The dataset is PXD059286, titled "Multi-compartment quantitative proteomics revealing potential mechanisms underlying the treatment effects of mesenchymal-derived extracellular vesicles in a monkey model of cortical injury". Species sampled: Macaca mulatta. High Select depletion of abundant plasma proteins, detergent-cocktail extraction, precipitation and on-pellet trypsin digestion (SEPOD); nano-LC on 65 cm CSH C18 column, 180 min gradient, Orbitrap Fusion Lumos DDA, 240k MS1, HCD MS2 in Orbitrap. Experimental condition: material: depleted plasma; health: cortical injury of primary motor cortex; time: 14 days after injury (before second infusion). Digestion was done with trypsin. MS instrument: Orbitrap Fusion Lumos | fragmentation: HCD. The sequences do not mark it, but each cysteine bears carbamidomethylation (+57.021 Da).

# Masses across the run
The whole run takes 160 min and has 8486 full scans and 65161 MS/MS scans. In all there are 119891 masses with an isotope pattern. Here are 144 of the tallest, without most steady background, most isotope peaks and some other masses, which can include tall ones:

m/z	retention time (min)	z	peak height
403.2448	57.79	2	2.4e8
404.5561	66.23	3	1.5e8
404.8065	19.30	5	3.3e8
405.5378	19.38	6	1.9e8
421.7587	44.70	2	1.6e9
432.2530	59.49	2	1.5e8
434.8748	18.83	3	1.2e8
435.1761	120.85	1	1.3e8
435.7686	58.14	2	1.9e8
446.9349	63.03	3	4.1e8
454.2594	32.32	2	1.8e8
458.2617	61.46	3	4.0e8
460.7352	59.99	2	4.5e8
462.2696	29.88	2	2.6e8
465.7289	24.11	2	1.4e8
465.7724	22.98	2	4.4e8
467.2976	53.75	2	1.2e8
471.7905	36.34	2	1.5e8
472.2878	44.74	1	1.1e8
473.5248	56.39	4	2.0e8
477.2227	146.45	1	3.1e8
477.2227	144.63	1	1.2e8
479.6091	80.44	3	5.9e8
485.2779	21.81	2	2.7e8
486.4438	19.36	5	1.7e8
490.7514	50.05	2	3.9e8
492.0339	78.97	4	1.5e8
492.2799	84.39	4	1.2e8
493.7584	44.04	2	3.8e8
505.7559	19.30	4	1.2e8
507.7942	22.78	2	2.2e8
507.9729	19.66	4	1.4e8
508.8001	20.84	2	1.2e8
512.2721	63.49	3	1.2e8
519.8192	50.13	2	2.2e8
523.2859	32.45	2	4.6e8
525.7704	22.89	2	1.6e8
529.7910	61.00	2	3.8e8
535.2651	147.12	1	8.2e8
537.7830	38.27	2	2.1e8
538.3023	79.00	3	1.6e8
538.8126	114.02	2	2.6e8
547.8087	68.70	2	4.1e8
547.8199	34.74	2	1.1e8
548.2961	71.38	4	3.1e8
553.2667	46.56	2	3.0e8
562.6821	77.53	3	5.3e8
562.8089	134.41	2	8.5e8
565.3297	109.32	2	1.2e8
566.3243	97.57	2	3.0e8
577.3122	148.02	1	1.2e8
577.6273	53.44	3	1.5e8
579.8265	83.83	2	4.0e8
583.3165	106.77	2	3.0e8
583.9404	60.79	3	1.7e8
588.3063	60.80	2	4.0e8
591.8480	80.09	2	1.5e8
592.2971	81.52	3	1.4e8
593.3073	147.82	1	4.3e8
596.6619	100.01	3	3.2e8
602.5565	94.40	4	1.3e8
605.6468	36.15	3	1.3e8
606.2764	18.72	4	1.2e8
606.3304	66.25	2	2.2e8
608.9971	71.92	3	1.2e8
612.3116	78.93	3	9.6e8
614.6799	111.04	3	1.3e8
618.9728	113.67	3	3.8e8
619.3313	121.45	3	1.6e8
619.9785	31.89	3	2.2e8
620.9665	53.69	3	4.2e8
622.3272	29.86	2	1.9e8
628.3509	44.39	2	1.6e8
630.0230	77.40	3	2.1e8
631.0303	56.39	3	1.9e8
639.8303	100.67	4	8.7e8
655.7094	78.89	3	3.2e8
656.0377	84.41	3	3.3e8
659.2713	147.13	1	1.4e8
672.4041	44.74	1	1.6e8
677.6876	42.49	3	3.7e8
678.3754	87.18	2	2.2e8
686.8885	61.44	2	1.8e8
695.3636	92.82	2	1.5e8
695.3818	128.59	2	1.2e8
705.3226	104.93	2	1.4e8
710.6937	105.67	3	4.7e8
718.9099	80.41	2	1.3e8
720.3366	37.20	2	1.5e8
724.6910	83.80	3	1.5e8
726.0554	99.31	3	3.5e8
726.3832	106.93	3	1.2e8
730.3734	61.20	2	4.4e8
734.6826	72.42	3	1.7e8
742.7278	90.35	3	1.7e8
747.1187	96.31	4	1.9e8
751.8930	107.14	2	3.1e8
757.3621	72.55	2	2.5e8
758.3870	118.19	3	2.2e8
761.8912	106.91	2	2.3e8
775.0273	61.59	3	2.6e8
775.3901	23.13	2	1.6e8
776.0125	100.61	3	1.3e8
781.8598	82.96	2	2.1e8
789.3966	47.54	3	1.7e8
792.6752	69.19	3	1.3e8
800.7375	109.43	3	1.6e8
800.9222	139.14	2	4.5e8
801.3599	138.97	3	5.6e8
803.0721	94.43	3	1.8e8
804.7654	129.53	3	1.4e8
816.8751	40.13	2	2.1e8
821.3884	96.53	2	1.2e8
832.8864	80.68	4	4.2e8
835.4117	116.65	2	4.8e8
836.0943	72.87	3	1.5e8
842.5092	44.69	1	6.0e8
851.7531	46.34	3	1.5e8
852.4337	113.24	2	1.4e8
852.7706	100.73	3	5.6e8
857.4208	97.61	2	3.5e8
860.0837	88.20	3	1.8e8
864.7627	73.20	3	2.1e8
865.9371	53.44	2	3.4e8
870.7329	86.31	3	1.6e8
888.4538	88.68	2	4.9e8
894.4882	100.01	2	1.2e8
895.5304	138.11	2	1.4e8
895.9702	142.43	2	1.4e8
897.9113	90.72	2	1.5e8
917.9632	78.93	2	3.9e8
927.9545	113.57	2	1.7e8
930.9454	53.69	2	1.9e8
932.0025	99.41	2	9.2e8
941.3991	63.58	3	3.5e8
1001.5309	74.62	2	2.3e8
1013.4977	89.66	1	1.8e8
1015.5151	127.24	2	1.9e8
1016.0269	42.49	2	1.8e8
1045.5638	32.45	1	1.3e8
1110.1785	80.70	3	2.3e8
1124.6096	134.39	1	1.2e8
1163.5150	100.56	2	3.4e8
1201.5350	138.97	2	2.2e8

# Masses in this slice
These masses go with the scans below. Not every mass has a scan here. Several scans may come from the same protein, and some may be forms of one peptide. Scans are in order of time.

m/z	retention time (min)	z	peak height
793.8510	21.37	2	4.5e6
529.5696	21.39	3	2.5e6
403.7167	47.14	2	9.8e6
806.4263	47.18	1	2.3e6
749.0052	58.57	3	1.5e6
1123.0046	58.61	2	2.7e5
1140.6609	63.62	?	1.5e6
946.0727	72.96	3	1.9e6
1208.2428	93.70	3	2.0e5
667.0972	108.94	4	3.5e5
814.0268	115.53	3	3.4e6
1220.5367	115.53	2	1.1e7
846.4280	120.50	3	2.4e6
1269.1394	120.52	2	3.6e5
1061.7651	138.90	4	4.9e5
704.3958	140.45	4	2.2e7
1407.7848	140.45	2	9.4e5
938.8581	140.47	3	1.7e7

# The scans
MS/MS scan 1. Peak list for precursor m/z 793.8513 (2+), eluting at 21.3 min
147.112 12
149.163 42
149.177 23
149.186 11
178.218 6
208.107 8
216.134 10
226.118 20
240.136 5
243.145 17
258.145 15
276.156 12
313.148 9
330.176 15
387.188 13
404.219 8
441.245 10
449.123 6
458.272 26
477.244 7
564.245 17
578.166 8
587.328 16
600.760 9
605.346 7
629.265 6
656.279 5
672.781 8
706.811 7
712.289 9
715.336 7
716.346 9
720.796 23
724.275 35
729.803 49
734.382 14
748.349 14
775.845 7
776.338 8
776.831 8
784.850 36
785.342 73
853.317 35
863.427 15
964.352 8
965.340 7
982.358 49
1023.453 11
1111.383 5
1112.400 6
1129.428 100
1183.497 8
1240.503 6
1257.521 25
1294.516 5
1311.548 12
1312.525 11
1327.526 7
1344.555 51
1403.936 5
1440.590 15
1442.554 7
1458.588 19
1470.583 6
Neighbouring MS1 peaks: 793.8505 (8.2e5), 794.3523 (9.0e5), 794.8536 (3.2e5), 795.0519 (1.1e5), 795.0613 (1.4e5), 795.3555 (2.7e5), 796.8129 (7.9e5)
Possible peptides: {"KNSKFEECCQEK": "confident, 99%"}
Fragment annotation: [(147.11, "y1"), (216.13, "SK internal"), (226.12, "b2-NH3"), (243.15, "b2"), (258.15, "y2-H2O"), (276.16, "y2"), (313.15, "b3-NH3"), (330.18, "b3"), (387.19, "y3-NH3"), (441.25, "b4-NH3"), (458.27, "b4"), (477.24, "NSKF internal"), (564.25, "y4"), (578.17, "ECCQ internal"), (587.33, "b5-H2O"), (605.35, "b5"), (629.27, "y9 2+"), (656.28, "b10 2+"), (672.78, "y10 2+"), (712.29, "b11-NH3 2+"), (720.80, "b11 2+"), (724.28, "y5"), (729.80, "y11 2+"), (734.38, "b6"), (784.85, "parent-H2O 2+"), (785.34, "parent-NH3 2+"), (853.32, "y6"), (863.43, "b7"), (964.35, "y7-H2O"), (965.34, "y7-NH3"), (982.36, "y7"), (1023.45, "b8"), (1112.40, "y8-NH3"), (1129.43, "y8"), (1183.50, "b9"), (1240.50, "y9-NH3"), (1257.52, "y9"), (1294.52, "b10-NH3"), (1311.55, "b10"), (1327.53, "y10-NH3"), (1344.56, "y10"), (1440.59, "b11"), (1458.59, "y11")]

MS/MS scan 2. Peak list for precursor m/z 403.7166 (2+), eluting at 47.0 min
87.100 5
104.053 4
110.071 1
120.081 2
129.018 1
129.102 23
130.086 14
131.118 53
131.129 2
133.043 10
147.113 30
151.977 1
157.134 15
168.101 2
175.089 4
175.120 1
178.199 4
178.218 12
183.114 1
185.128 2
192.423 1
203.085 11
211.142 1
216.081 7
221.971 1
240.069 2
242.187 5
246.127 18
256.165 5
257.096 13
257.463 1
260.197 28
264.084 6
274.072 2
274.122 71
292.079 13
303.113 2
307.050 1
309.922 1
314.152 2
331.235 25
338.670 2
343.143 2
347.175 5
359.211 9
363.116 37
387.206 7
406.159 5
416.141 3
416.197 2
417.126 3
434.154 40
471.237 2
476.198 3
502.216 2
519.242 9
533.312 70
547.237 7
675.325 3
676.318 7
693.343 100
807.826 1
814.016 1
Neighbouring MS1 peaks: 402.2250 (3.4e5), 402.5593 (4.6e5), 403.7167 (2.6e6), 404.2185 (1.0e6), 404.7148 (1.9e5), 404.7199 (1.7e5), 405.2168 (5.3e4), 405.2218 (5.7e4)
Possible peptides: {"LCMAALK": "confident, 98%"}
Fragment annotation: [(104.05, "immonium M"), (129.10, "y1-H2O"), (130.09, "y1-NH3"), (133.04, "immonium C(cam)"), (147.11, "y1"), (157.13, "AL-CO internal"), (175.09, "MA-CO internal"), (185.13, "AL internal"), (203.09, "MA internal"), (242.19, "y2-H2O"), (246.13, "a2"), (256.17, "AAL internal"), (260.20, "y2"), (264.08, "CM-CO internal"), (274.12, "b2"), (292.08, "CM internal"), (331.24, "y3"), (347.18, "y6 2+"), (363.12, "CMA internal"), (387.21, "MAAL internal"), (434.15, "CMAA internal"), (476.20, "b4"), (519.24, "a5"), (533.31, "y5"), (547.24, "b5"), (676.32, "y6-NH3"), (693.34, "y6")]

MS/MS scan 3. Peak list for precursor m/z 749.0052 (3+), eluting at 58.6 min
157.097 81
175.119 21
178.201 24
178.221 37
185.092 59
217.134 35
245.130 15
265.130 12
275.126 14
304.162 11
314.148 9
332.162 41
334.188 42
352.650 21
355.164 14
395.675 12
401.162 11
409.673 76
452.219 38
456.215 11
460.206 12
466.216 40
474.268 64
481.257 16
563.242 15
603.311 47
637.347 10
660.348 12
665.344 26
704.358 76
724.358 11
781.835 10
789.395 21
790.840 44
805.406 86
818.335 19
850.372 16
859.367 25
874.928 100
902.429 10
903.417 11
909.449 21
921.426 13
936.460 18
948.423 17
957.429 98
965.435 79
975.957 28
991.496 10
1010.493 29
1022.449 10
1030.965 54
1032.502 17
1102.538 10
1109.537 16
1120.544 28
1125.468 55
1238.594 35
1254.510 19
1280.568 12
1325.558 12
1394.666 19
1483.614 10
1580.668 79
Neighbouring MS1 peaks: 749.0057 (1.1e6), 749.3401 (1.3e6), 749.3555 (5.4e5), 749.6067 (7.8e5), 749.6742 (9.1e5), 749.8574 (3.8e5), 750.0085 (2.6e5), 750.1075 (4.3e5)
Possible peptides: {"SPFPVHPGTAECCTTEGLER": "confident, 99%"}
Fragment annotation: [(157.10, "a2"), (175.12, "y1"), (185.09, "b2"), (217.13, "PF-CO internal"), (245.13, "PF internal"), (304.16, "y2"), (314.15, "b3-H2O"), (332.16, "b3"), (334.19, "PVH internal"), (474.27, "y4"), (481.26, "FPVH internal"), (563.24, "y9 2+"), (603.31, "y5"), (637.35, "a6"), (665.34, "b6"), (704.36, "y6"), (781.84, "y14-H2O 2+"), (790.84, "y14 2+"), (805.41, "y7"), (859.37, "y15 2+"), (957.43, "y17 2+"), (965.44, "y8"), (991.50, "b10"), (1022.45, "y18-NH3 2+"), (1030.97, "y18 2+"), (1102.54, "b11-H2O"), (1120.54, "b11"), (1125.47, "y9"), (1254.51, "y10"), (1280.57, "b12"), (1325.56, "y11"), (1483.61, "y13"), (1580.67, "y14")]

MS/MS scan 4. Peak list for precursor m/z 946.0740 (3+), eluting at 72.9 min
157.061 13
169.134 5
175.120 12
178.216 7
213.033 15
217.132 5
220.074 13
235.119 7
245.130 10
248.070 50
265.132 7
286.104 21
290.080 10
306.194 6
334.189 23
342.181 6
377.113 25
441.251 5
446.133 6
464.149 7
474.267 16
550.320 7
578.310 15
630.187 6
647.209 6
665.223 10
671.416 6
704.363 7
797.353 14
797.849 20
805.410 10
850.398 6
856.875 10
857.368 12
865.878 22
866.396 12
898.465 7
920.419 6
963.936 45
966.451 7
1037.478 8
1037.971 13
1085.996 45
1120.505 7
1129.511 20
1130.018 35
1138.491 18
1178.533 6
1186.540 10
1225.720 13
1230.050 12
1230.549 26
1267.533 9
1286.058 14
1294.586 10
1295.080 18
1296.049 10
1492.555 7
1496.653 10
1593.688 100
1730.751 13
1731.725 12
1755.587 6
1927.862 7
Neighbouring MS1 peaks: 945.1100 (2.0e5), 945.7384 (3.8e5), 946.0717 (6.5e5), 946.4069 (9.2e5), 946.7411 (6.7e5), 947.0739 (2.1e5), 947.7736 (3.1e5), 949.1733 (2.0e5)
Compared with scan 3, this peptide measures about 591.21 Da heavier. The peaks in common include scan 3's y1, y4, y6 and y7.
Possible peptides: {"SCESNSPFPVHPGTAE[Methyl]CCTTEGLER": "leaning, 80%"}
Fragment annotation: [(175.12, "y1"), (220.07, "a2"), (248.07, "b2"), (334.19, "PVH internal"), (342.18, "PFP internal"), (377.11, "b3"), (441.25, "PFPV internal"), (446.13, "b4-H2O"), (464.15, "b4"), (474.27, "y4"), (578.31, "PFPVH internal"), (647.21, "b6-H2O"), (665.22, "b6"), (704.36, "y6"), (797.85, "y14 2+"), (805.41, "y7"), (857.37, "y15-H2O 2+"), (1037.97, "y18 2+"), (1130.02, "y20 2+"), (1178.53, "y21-NH3 2+"), (1230.55, "y22 2+"), (1286.06, "y23-H2O 2+"), (1295.08, "y23 2+"), (1731.73, "y15"), (1927.86, "y17")]

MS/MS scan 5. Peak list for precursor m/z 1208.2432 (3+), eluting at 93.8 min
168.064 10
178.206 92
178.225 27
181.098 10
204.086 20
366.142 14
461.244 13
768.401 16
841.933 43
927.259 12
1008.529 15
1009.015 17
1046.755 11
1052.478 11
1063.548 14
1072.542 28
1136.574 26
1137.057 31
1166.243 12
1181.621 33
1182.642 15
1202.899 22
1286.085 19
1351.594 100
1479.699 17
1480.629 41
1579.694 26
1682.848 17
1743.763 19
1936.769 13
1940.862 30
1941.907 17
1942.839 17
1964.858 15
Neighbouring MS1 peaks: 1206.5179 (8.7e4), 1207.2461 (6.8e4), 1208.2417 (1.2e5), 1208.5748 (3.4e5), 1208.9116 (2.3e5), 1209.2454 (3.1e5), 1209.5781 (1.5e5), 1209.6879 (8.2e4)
Possible peptides: {"KLCMAALKHQPQEFPTYVEPTNDEICEAFR": "tentative, 60%"}
Fragment annotation: [(768.40, "b13 2+"), (841.93, "b14 2+"), (1063.55, "b18-NH3 2+"), (1136.57, "b19 2+"), (1181.62, "b10"), (1351.59, "y11"), (1480.63, "y12"), (1579.69, "y13"), (1682.85, "b14"), (1940.86, "y16")]

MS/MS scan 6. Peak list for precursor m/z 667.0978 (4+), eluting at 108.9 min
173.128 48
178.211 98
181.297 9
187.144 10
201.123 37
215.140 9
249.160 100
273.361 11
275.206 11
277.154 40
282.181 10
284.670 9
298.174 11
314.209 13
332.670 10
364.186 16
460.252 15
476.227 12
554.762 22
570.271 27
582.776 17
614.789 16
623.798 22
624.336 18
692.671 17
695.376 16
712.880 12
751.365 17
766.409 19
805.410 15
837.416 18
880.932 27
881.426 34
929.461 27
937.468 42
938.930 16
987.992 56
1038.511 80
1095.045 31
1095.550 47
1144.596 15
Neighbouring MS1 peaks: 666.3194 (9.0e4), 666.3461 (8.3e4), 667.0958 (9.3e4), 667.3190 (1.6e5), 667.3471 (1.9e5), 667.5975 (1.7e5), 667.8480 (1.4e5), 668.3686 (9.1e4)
Possible peptides: {"YLSLLTTLSNRVCSQYAAYGEKK": "confident, 99%"}
Fragment annotation: [(173.13, "LS-CO internal"), (187.14, "LT-CO internal"), (201.12, "LS internal"), (215.14, "LT internal"), (249.16, "a2"), (275.21, "y2"), (277.15, "b2"), (314.21, "LSL internal"), (364.19, "b3"), (624.34, "y5"), (692.67, "y18 3+"), (695.38, "y6"), (766.41, "y7"), (837.42, "y14 2+"), (880.93, "y15 2+"), (881.43, "y15 2+ 13C"), (929.46, "y8"), (937.47, "y16 2+"), (987.99, "y17 2+"), (1038.51, "y18 2+"), (1095.05, "y19 2+"), (1095.55, "y19 2+ 13C")]

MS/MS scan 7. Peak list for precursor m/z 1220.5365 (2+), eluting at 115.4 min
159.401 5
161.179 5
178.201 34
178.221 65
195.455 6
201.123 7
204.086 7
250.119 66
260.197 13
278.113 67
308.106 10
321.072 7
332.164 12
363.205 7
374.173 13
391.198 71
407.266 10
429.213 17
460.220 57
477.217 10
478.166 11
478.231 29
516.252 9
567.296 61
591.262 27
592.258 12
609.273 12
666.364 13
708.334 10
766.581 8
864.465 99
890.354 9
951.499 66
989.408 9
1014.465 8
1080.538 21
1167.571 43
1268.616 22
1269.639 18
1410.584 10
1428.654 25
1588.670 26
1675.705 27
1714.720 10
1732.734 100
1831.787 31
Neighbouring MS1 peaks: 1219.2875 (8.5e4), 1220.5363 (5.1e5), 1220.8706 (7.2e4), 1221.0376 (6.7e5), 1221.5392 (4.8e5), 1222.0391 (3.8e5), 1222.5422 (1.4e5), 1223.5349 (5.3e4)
Possible peptides: {"NYLSMVGSCCTSESPTVCFLK": "confident, 99%"}
Fragment annotation: [(201.12, "LS internal"), (250.12, "a2"), (260.20, "y2"), (278.11, "b2"), (308.11, "CF internal"), (332.16, "LSM internal"), (363.21, "a3"), (374.17, "b3-NH3"), (391.20, "b3"), (407.27, "y3"), (460.22, "b4-H2O"), (478.23, "b4"), (567.30, "y4"), (591.26, "b5-H2O"), (609.27, "b5"), (666.36, "y5"), (708.33, "b6"), (864.47, "y7"), (951.50, "y8"), (1080.54, "y9"), (1167.57, "y10"), (1268.62, "y11"), (1428.65, "y12"), (1588.67, "y13"), (1675.71, "y14"), (1714.72, "y15-H2O"), (1732.73, "y15"), (1831.79, "y16")]

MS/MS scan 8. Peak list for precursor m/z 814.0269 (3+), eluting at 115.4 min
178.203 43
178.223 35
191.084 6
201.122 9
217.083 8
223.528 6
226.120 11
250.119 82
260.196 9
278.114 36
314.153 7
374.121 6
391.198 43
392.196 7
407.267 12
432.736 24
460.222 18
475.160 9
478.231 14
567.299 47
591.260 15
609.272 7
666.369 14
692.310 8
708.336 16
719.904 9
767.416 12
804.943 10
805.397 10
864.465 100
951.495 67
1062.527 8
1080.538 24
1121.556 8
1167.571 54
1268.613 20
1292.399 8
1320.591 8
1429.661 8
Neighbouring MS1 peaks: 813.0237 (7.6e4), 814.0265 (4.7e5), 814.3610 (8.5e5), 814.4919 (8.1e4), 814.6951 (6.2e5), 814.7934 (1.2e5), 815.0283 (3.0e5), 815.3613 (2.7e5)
The same neutral mass as scan 7, in a different charge state and at about the same time. Shared peaks include scan 7's y3, y4, y5, y7, y8, y9, y10 and y11.
Possible peptides: {"NYLSMVGSCCTSESPTVCFLK": "confident, 99%"}
Fragment annotation: [(201.12, "LS internal"), (217.08, "SE internal"), (250.12, "a2"), (260.20, "y2"), (278.11, "b2"), (391.20, "b3"), (407.27, "y3"), (432.74, "y7 2+"), (460.22, "b4-H2O"), (478.23, "b4"), (567.30, "y4"), (591.26, "b5-H2O"), (609.27, "b5"), (666.37, "y5"), (708.34, "b6"), (767.42, "y6"), (864.47, "y7"), (951.50, "y8"), (1062.53, "y9-H2O"), (1080.54, "y9"), (1167.57, "y10"), (1268.61, "y11")]

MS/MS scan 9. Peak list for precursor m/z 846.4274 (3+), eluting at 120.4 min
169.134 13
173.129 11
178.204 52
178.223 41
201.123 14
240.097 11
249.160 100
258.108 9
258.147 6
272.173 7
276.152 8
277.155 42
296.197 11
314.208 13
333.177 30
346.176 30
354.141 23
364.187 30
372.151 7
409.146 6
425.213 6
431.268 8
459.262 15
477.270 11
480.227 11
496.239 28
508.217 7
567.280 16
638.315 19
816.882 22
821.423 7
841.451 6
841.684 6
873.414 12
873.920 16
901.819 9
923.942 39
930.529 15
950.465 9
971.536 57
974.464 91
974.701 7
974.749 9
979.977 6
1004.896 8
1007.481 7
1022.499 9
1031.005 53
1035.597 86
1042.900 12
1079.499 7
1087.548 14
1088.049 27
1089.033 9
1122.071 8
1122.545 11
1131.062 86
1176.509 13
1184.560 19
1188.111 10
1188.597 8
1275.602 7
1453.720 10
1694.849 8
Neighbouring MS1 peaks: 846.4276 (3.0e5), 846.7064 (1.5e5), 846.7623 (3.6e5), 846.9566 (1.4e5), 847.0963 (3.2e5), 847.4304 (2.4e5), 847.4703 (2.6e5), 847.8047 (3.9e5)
Against scan 6, this peptide measures about 128.10 Da lighter. The peaks in common include scan 6's b2 and b3. Shifted by that mass, divided by the ion's charge: scan 6's y5 to 496.24 (y4 here), y6 to 567.28 (y5 here), y7 to 638.32 (y6 here), y15 2+ to 816.88 (y14 2+ here), y16 2+ to 873.41 (y15 2+ here).
Possible peptides: {"YLSLLTTLSNRVCSQYAAYGEK": "confident, 99%"}
Fragment annotation: [(173.13, "LS-CO internal"), (201.12, "LS internal"), (249.16, "a2"), (258.15, "y2-H2O"), (276.15, "y2"), (277.16, "b2"), (296.20, "LSL-H2O internal"), (314.21, "LSL internal"), (333.18, "y3"), (346.18, "b3-H2O"), (364.19, "b3"), (459.26, "b4-H2O"), (477.27, "b4"), (496.24, "y4"), (567.28, "y5"), (638.32, "y6"), (816.88, "y14 2+"), (873.41, "y15 2+"), (873.92, "y15 2+ 13C"), (923.94, "y16 2+"), (974.46, "y17 2+"), (1022.50, "y18-NH3 2+"), (1031.01, "y18 2+"), (1087.55, "y19 2+"), (1088.05, "y19 2+ 13C"), (1122.07, "y20-H2O 2+"), (1131.06, "y20 2+"), (1176.51, "y10")]

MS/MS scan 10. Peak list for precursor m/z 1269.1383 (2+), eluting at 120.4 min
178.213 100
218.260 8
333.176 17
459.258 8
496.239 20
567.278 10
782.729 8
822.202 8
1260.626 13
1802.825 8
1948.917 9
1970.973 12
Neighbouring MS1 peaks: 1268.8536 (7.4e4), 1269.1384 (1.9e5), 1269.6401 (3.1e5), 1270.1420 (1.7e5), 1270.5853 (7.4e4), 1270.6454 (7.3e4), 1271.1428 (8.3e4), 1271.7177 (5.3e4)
Same neutral mass as scan 9, at another charge and at about the same time. Shared peaks include scan 9's y3, y4 and y5.
Possible peptides: {"YLSLLTTLSNRVCSQYAAYGEK": "tentative, 60%"}
Fragment annotation: [(333.18, "y3"), (459.26, "b4-H2O"), (496.24, "y4"), (567.28, "y5"), (1260.63, "parent-NH3 2+"), (1970.97, "b17")]

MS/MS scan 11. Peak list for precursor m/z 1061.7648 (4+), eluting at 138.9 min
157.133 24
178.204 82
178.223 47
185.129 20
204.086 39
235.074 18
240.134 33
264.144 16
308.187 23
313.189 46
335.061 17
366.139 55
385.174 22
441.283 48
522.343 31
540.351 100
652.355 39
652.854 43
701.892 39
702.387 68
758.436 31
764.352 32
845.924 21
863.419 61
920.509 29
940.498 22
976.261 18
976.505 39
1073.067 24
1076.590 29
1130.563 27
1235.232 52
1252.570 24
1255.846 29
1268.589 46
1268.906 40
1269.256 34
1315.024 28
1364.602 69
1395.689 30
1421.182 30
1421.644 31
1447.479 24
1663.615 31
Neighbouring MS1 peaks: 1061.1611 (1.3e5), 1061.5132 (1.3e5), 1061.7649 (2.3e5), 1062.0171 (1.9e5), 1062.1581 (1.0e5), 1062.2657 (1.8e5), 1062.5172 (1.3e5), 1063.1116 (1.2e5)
Possible peptides: {"LAQKVPTADLEHVLPLAEDVTNILSKCCESASEDCMAK with an M+1 precursor": "tentative, 60%"}
Fragment annotation: [(157.13, "a2"), (185.13, "b2"), (313.19, "b3"), (385.17, "PTAD internal"), (441.28, "b4"), (522.34, "b5-H2O"), (540.35, "b5"), (652.36, "b12 2+"), (652.85, "b12 2+ 13C"), (701.89, "b13 2+"), (702.39, "b13 2+ 13C"), (758.44, "b14 2+"), (1235.23, "y33 3+"), (1364.60, "y24 2+"), (1447.48, "y12")]

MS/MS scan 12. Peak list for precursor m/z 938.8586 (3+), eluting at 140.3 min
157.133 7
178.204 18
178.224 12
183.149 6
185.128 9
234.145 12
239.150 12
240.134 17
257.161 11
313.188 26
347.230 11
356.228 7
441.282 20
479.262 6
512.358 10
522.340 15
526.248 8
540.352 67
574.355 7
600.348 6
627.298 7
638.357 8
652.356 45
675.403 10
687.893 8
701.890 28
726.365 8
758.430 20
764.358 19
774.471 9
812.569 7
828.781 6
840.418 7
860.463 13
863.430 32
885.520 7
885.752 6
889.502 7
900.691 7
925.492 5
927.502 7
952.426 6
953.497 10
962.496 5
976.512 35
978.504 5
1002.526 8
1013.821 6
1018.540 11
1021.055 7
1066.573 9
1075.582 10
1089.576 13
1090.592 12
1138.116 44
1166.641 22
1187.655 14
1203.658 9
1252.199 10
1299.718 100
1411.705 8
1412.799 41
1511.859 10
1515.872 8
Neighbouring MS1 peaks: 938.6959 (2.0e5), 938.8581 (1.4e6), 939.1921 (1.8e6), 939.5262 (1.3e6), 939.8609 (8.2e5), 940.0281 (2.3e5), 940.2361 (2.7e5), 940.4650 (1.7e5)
Possible peptides: {"LAQKVPTADLEHVLPLAEDVTNILSK": "confident, 99%"}
Fragment annotation: [(157.13, "a2"), (185.13, "b2"), (234.15, "y2"), (257.16, "QK internal"), (313.19, "b3"), (347.23, "y3"), (356.23, "QKV internal"), (441.28, "b4"), (479.26, "LEHV internal"), (512.36, "a5"), (522.34, "b5-H2O"), (526.25, "PLAED internal"), (540.35, "b5"), (574.36, "y5"), (627.30, "PTADLE internal"), (652.36, "b12 2+"), (675.40, "y6"), (701.89, "b13 2+"), (758.43, "b14 2+"), (774.47, "y7"), (889.50, "y8"), (1018.54, "y9"), (1021.06, "b19 2+"), (1089.58, "y10"), (1138.12, "y21 2+"), (1166.64, "b11"), (1187.66, "y22 2+"), (1299.72, "y12"), (1412.80, "y13"), (1511.86, "y14"), (1515.87, "b14")]

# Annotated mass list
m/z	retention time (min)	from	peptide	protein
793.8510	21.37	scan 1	KNSKFEECCQEK	Vitamin D-binding protein (G7MT44)
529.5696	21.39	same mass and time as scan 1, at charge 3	KNSKFEECCQEK	Vitamin D-binding protein (G7MT44)
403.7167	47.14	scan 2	LCMAALK	Vitamin D-binding protein (G7MT44)
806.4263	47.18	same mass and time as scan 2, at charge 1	LCMAALK	Vitamin D-binding protein (G7MT44)
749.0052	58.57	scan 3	SPFPVHPGTAECCTTEGLER	Vitamin D-binding protein (G7MT44)
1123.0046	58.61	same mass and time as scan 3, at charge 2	SPFPVHPGTAECCTTEGLER	Vitamin D-binding protein (G7MT44)
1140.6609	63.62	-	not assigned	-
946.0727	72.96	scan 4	SCESNSPFPVHPGTAE[Methyl]CCTTEGLER (uncertain)	Vitamin D-binding protein (G7MT44), if the peptide is right
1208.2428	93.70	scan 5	KLCMAALKHQPQEFPTYVEPTNDEICEAFR (uncertain)	Vitamin D-binding protein (G7MT44), if the peptide is right
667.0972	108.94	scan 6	YLSLLTTLSNRVCSQYAAYGEKK	Vitamin D-binding protein (G7MT44)
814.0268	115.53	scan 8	NYLSMVGSCCTSESPTVCFLK	Vitamin D-binding protein (G7MT44)
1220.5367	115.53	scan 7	NYLSMVGSCCTSESPTVCFLK	Vitamin D-binding protein (G7MT44)
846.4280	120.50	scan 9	YLSLLTTLSNRVCSQYAAYGEK	Vitamin D-binding protein (G7MT44)
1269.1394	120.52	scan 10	YLSLLTTLSNRVCSQYAAYGEK (uncertain)	Vitamin D-binding protein (G7MT44), if the peptide is right
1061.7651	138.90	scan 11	LAQKVPTADLEHVLPLAEDVTNILSKCCESASEDCMAK with an M+1 precursor (uncertain)	Vitamin D-binding protein (G7MT44), if the peptide is right
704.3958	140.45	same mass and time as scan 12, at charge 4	LAQKVPTADLEHVLPLAEDVTNILSK	Vitamin D-binding protein (G7MT44)
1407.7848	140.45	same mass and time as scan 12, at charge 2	LAQKVPTADLEHVLPLAEDVTNILSK	Vitamin D-binding protein (G7MT44)
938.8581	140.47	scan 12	LAQKVPTADLEHVLPLAEDVTNILSK	Vitamin D-binding protein (G7MT44)

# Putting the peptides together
- Scans 1, 2, 3, 6, 7, 8, 9 and 12: 7 peptides of Vitamin D-binding protein (GC, G7MT44). These scans cover residues 116-135, 137-143, 197-217, 224-246, 255-280 and 308-319 of its 490 residues. Scans 4, 5, 10 and 11 may belong here too.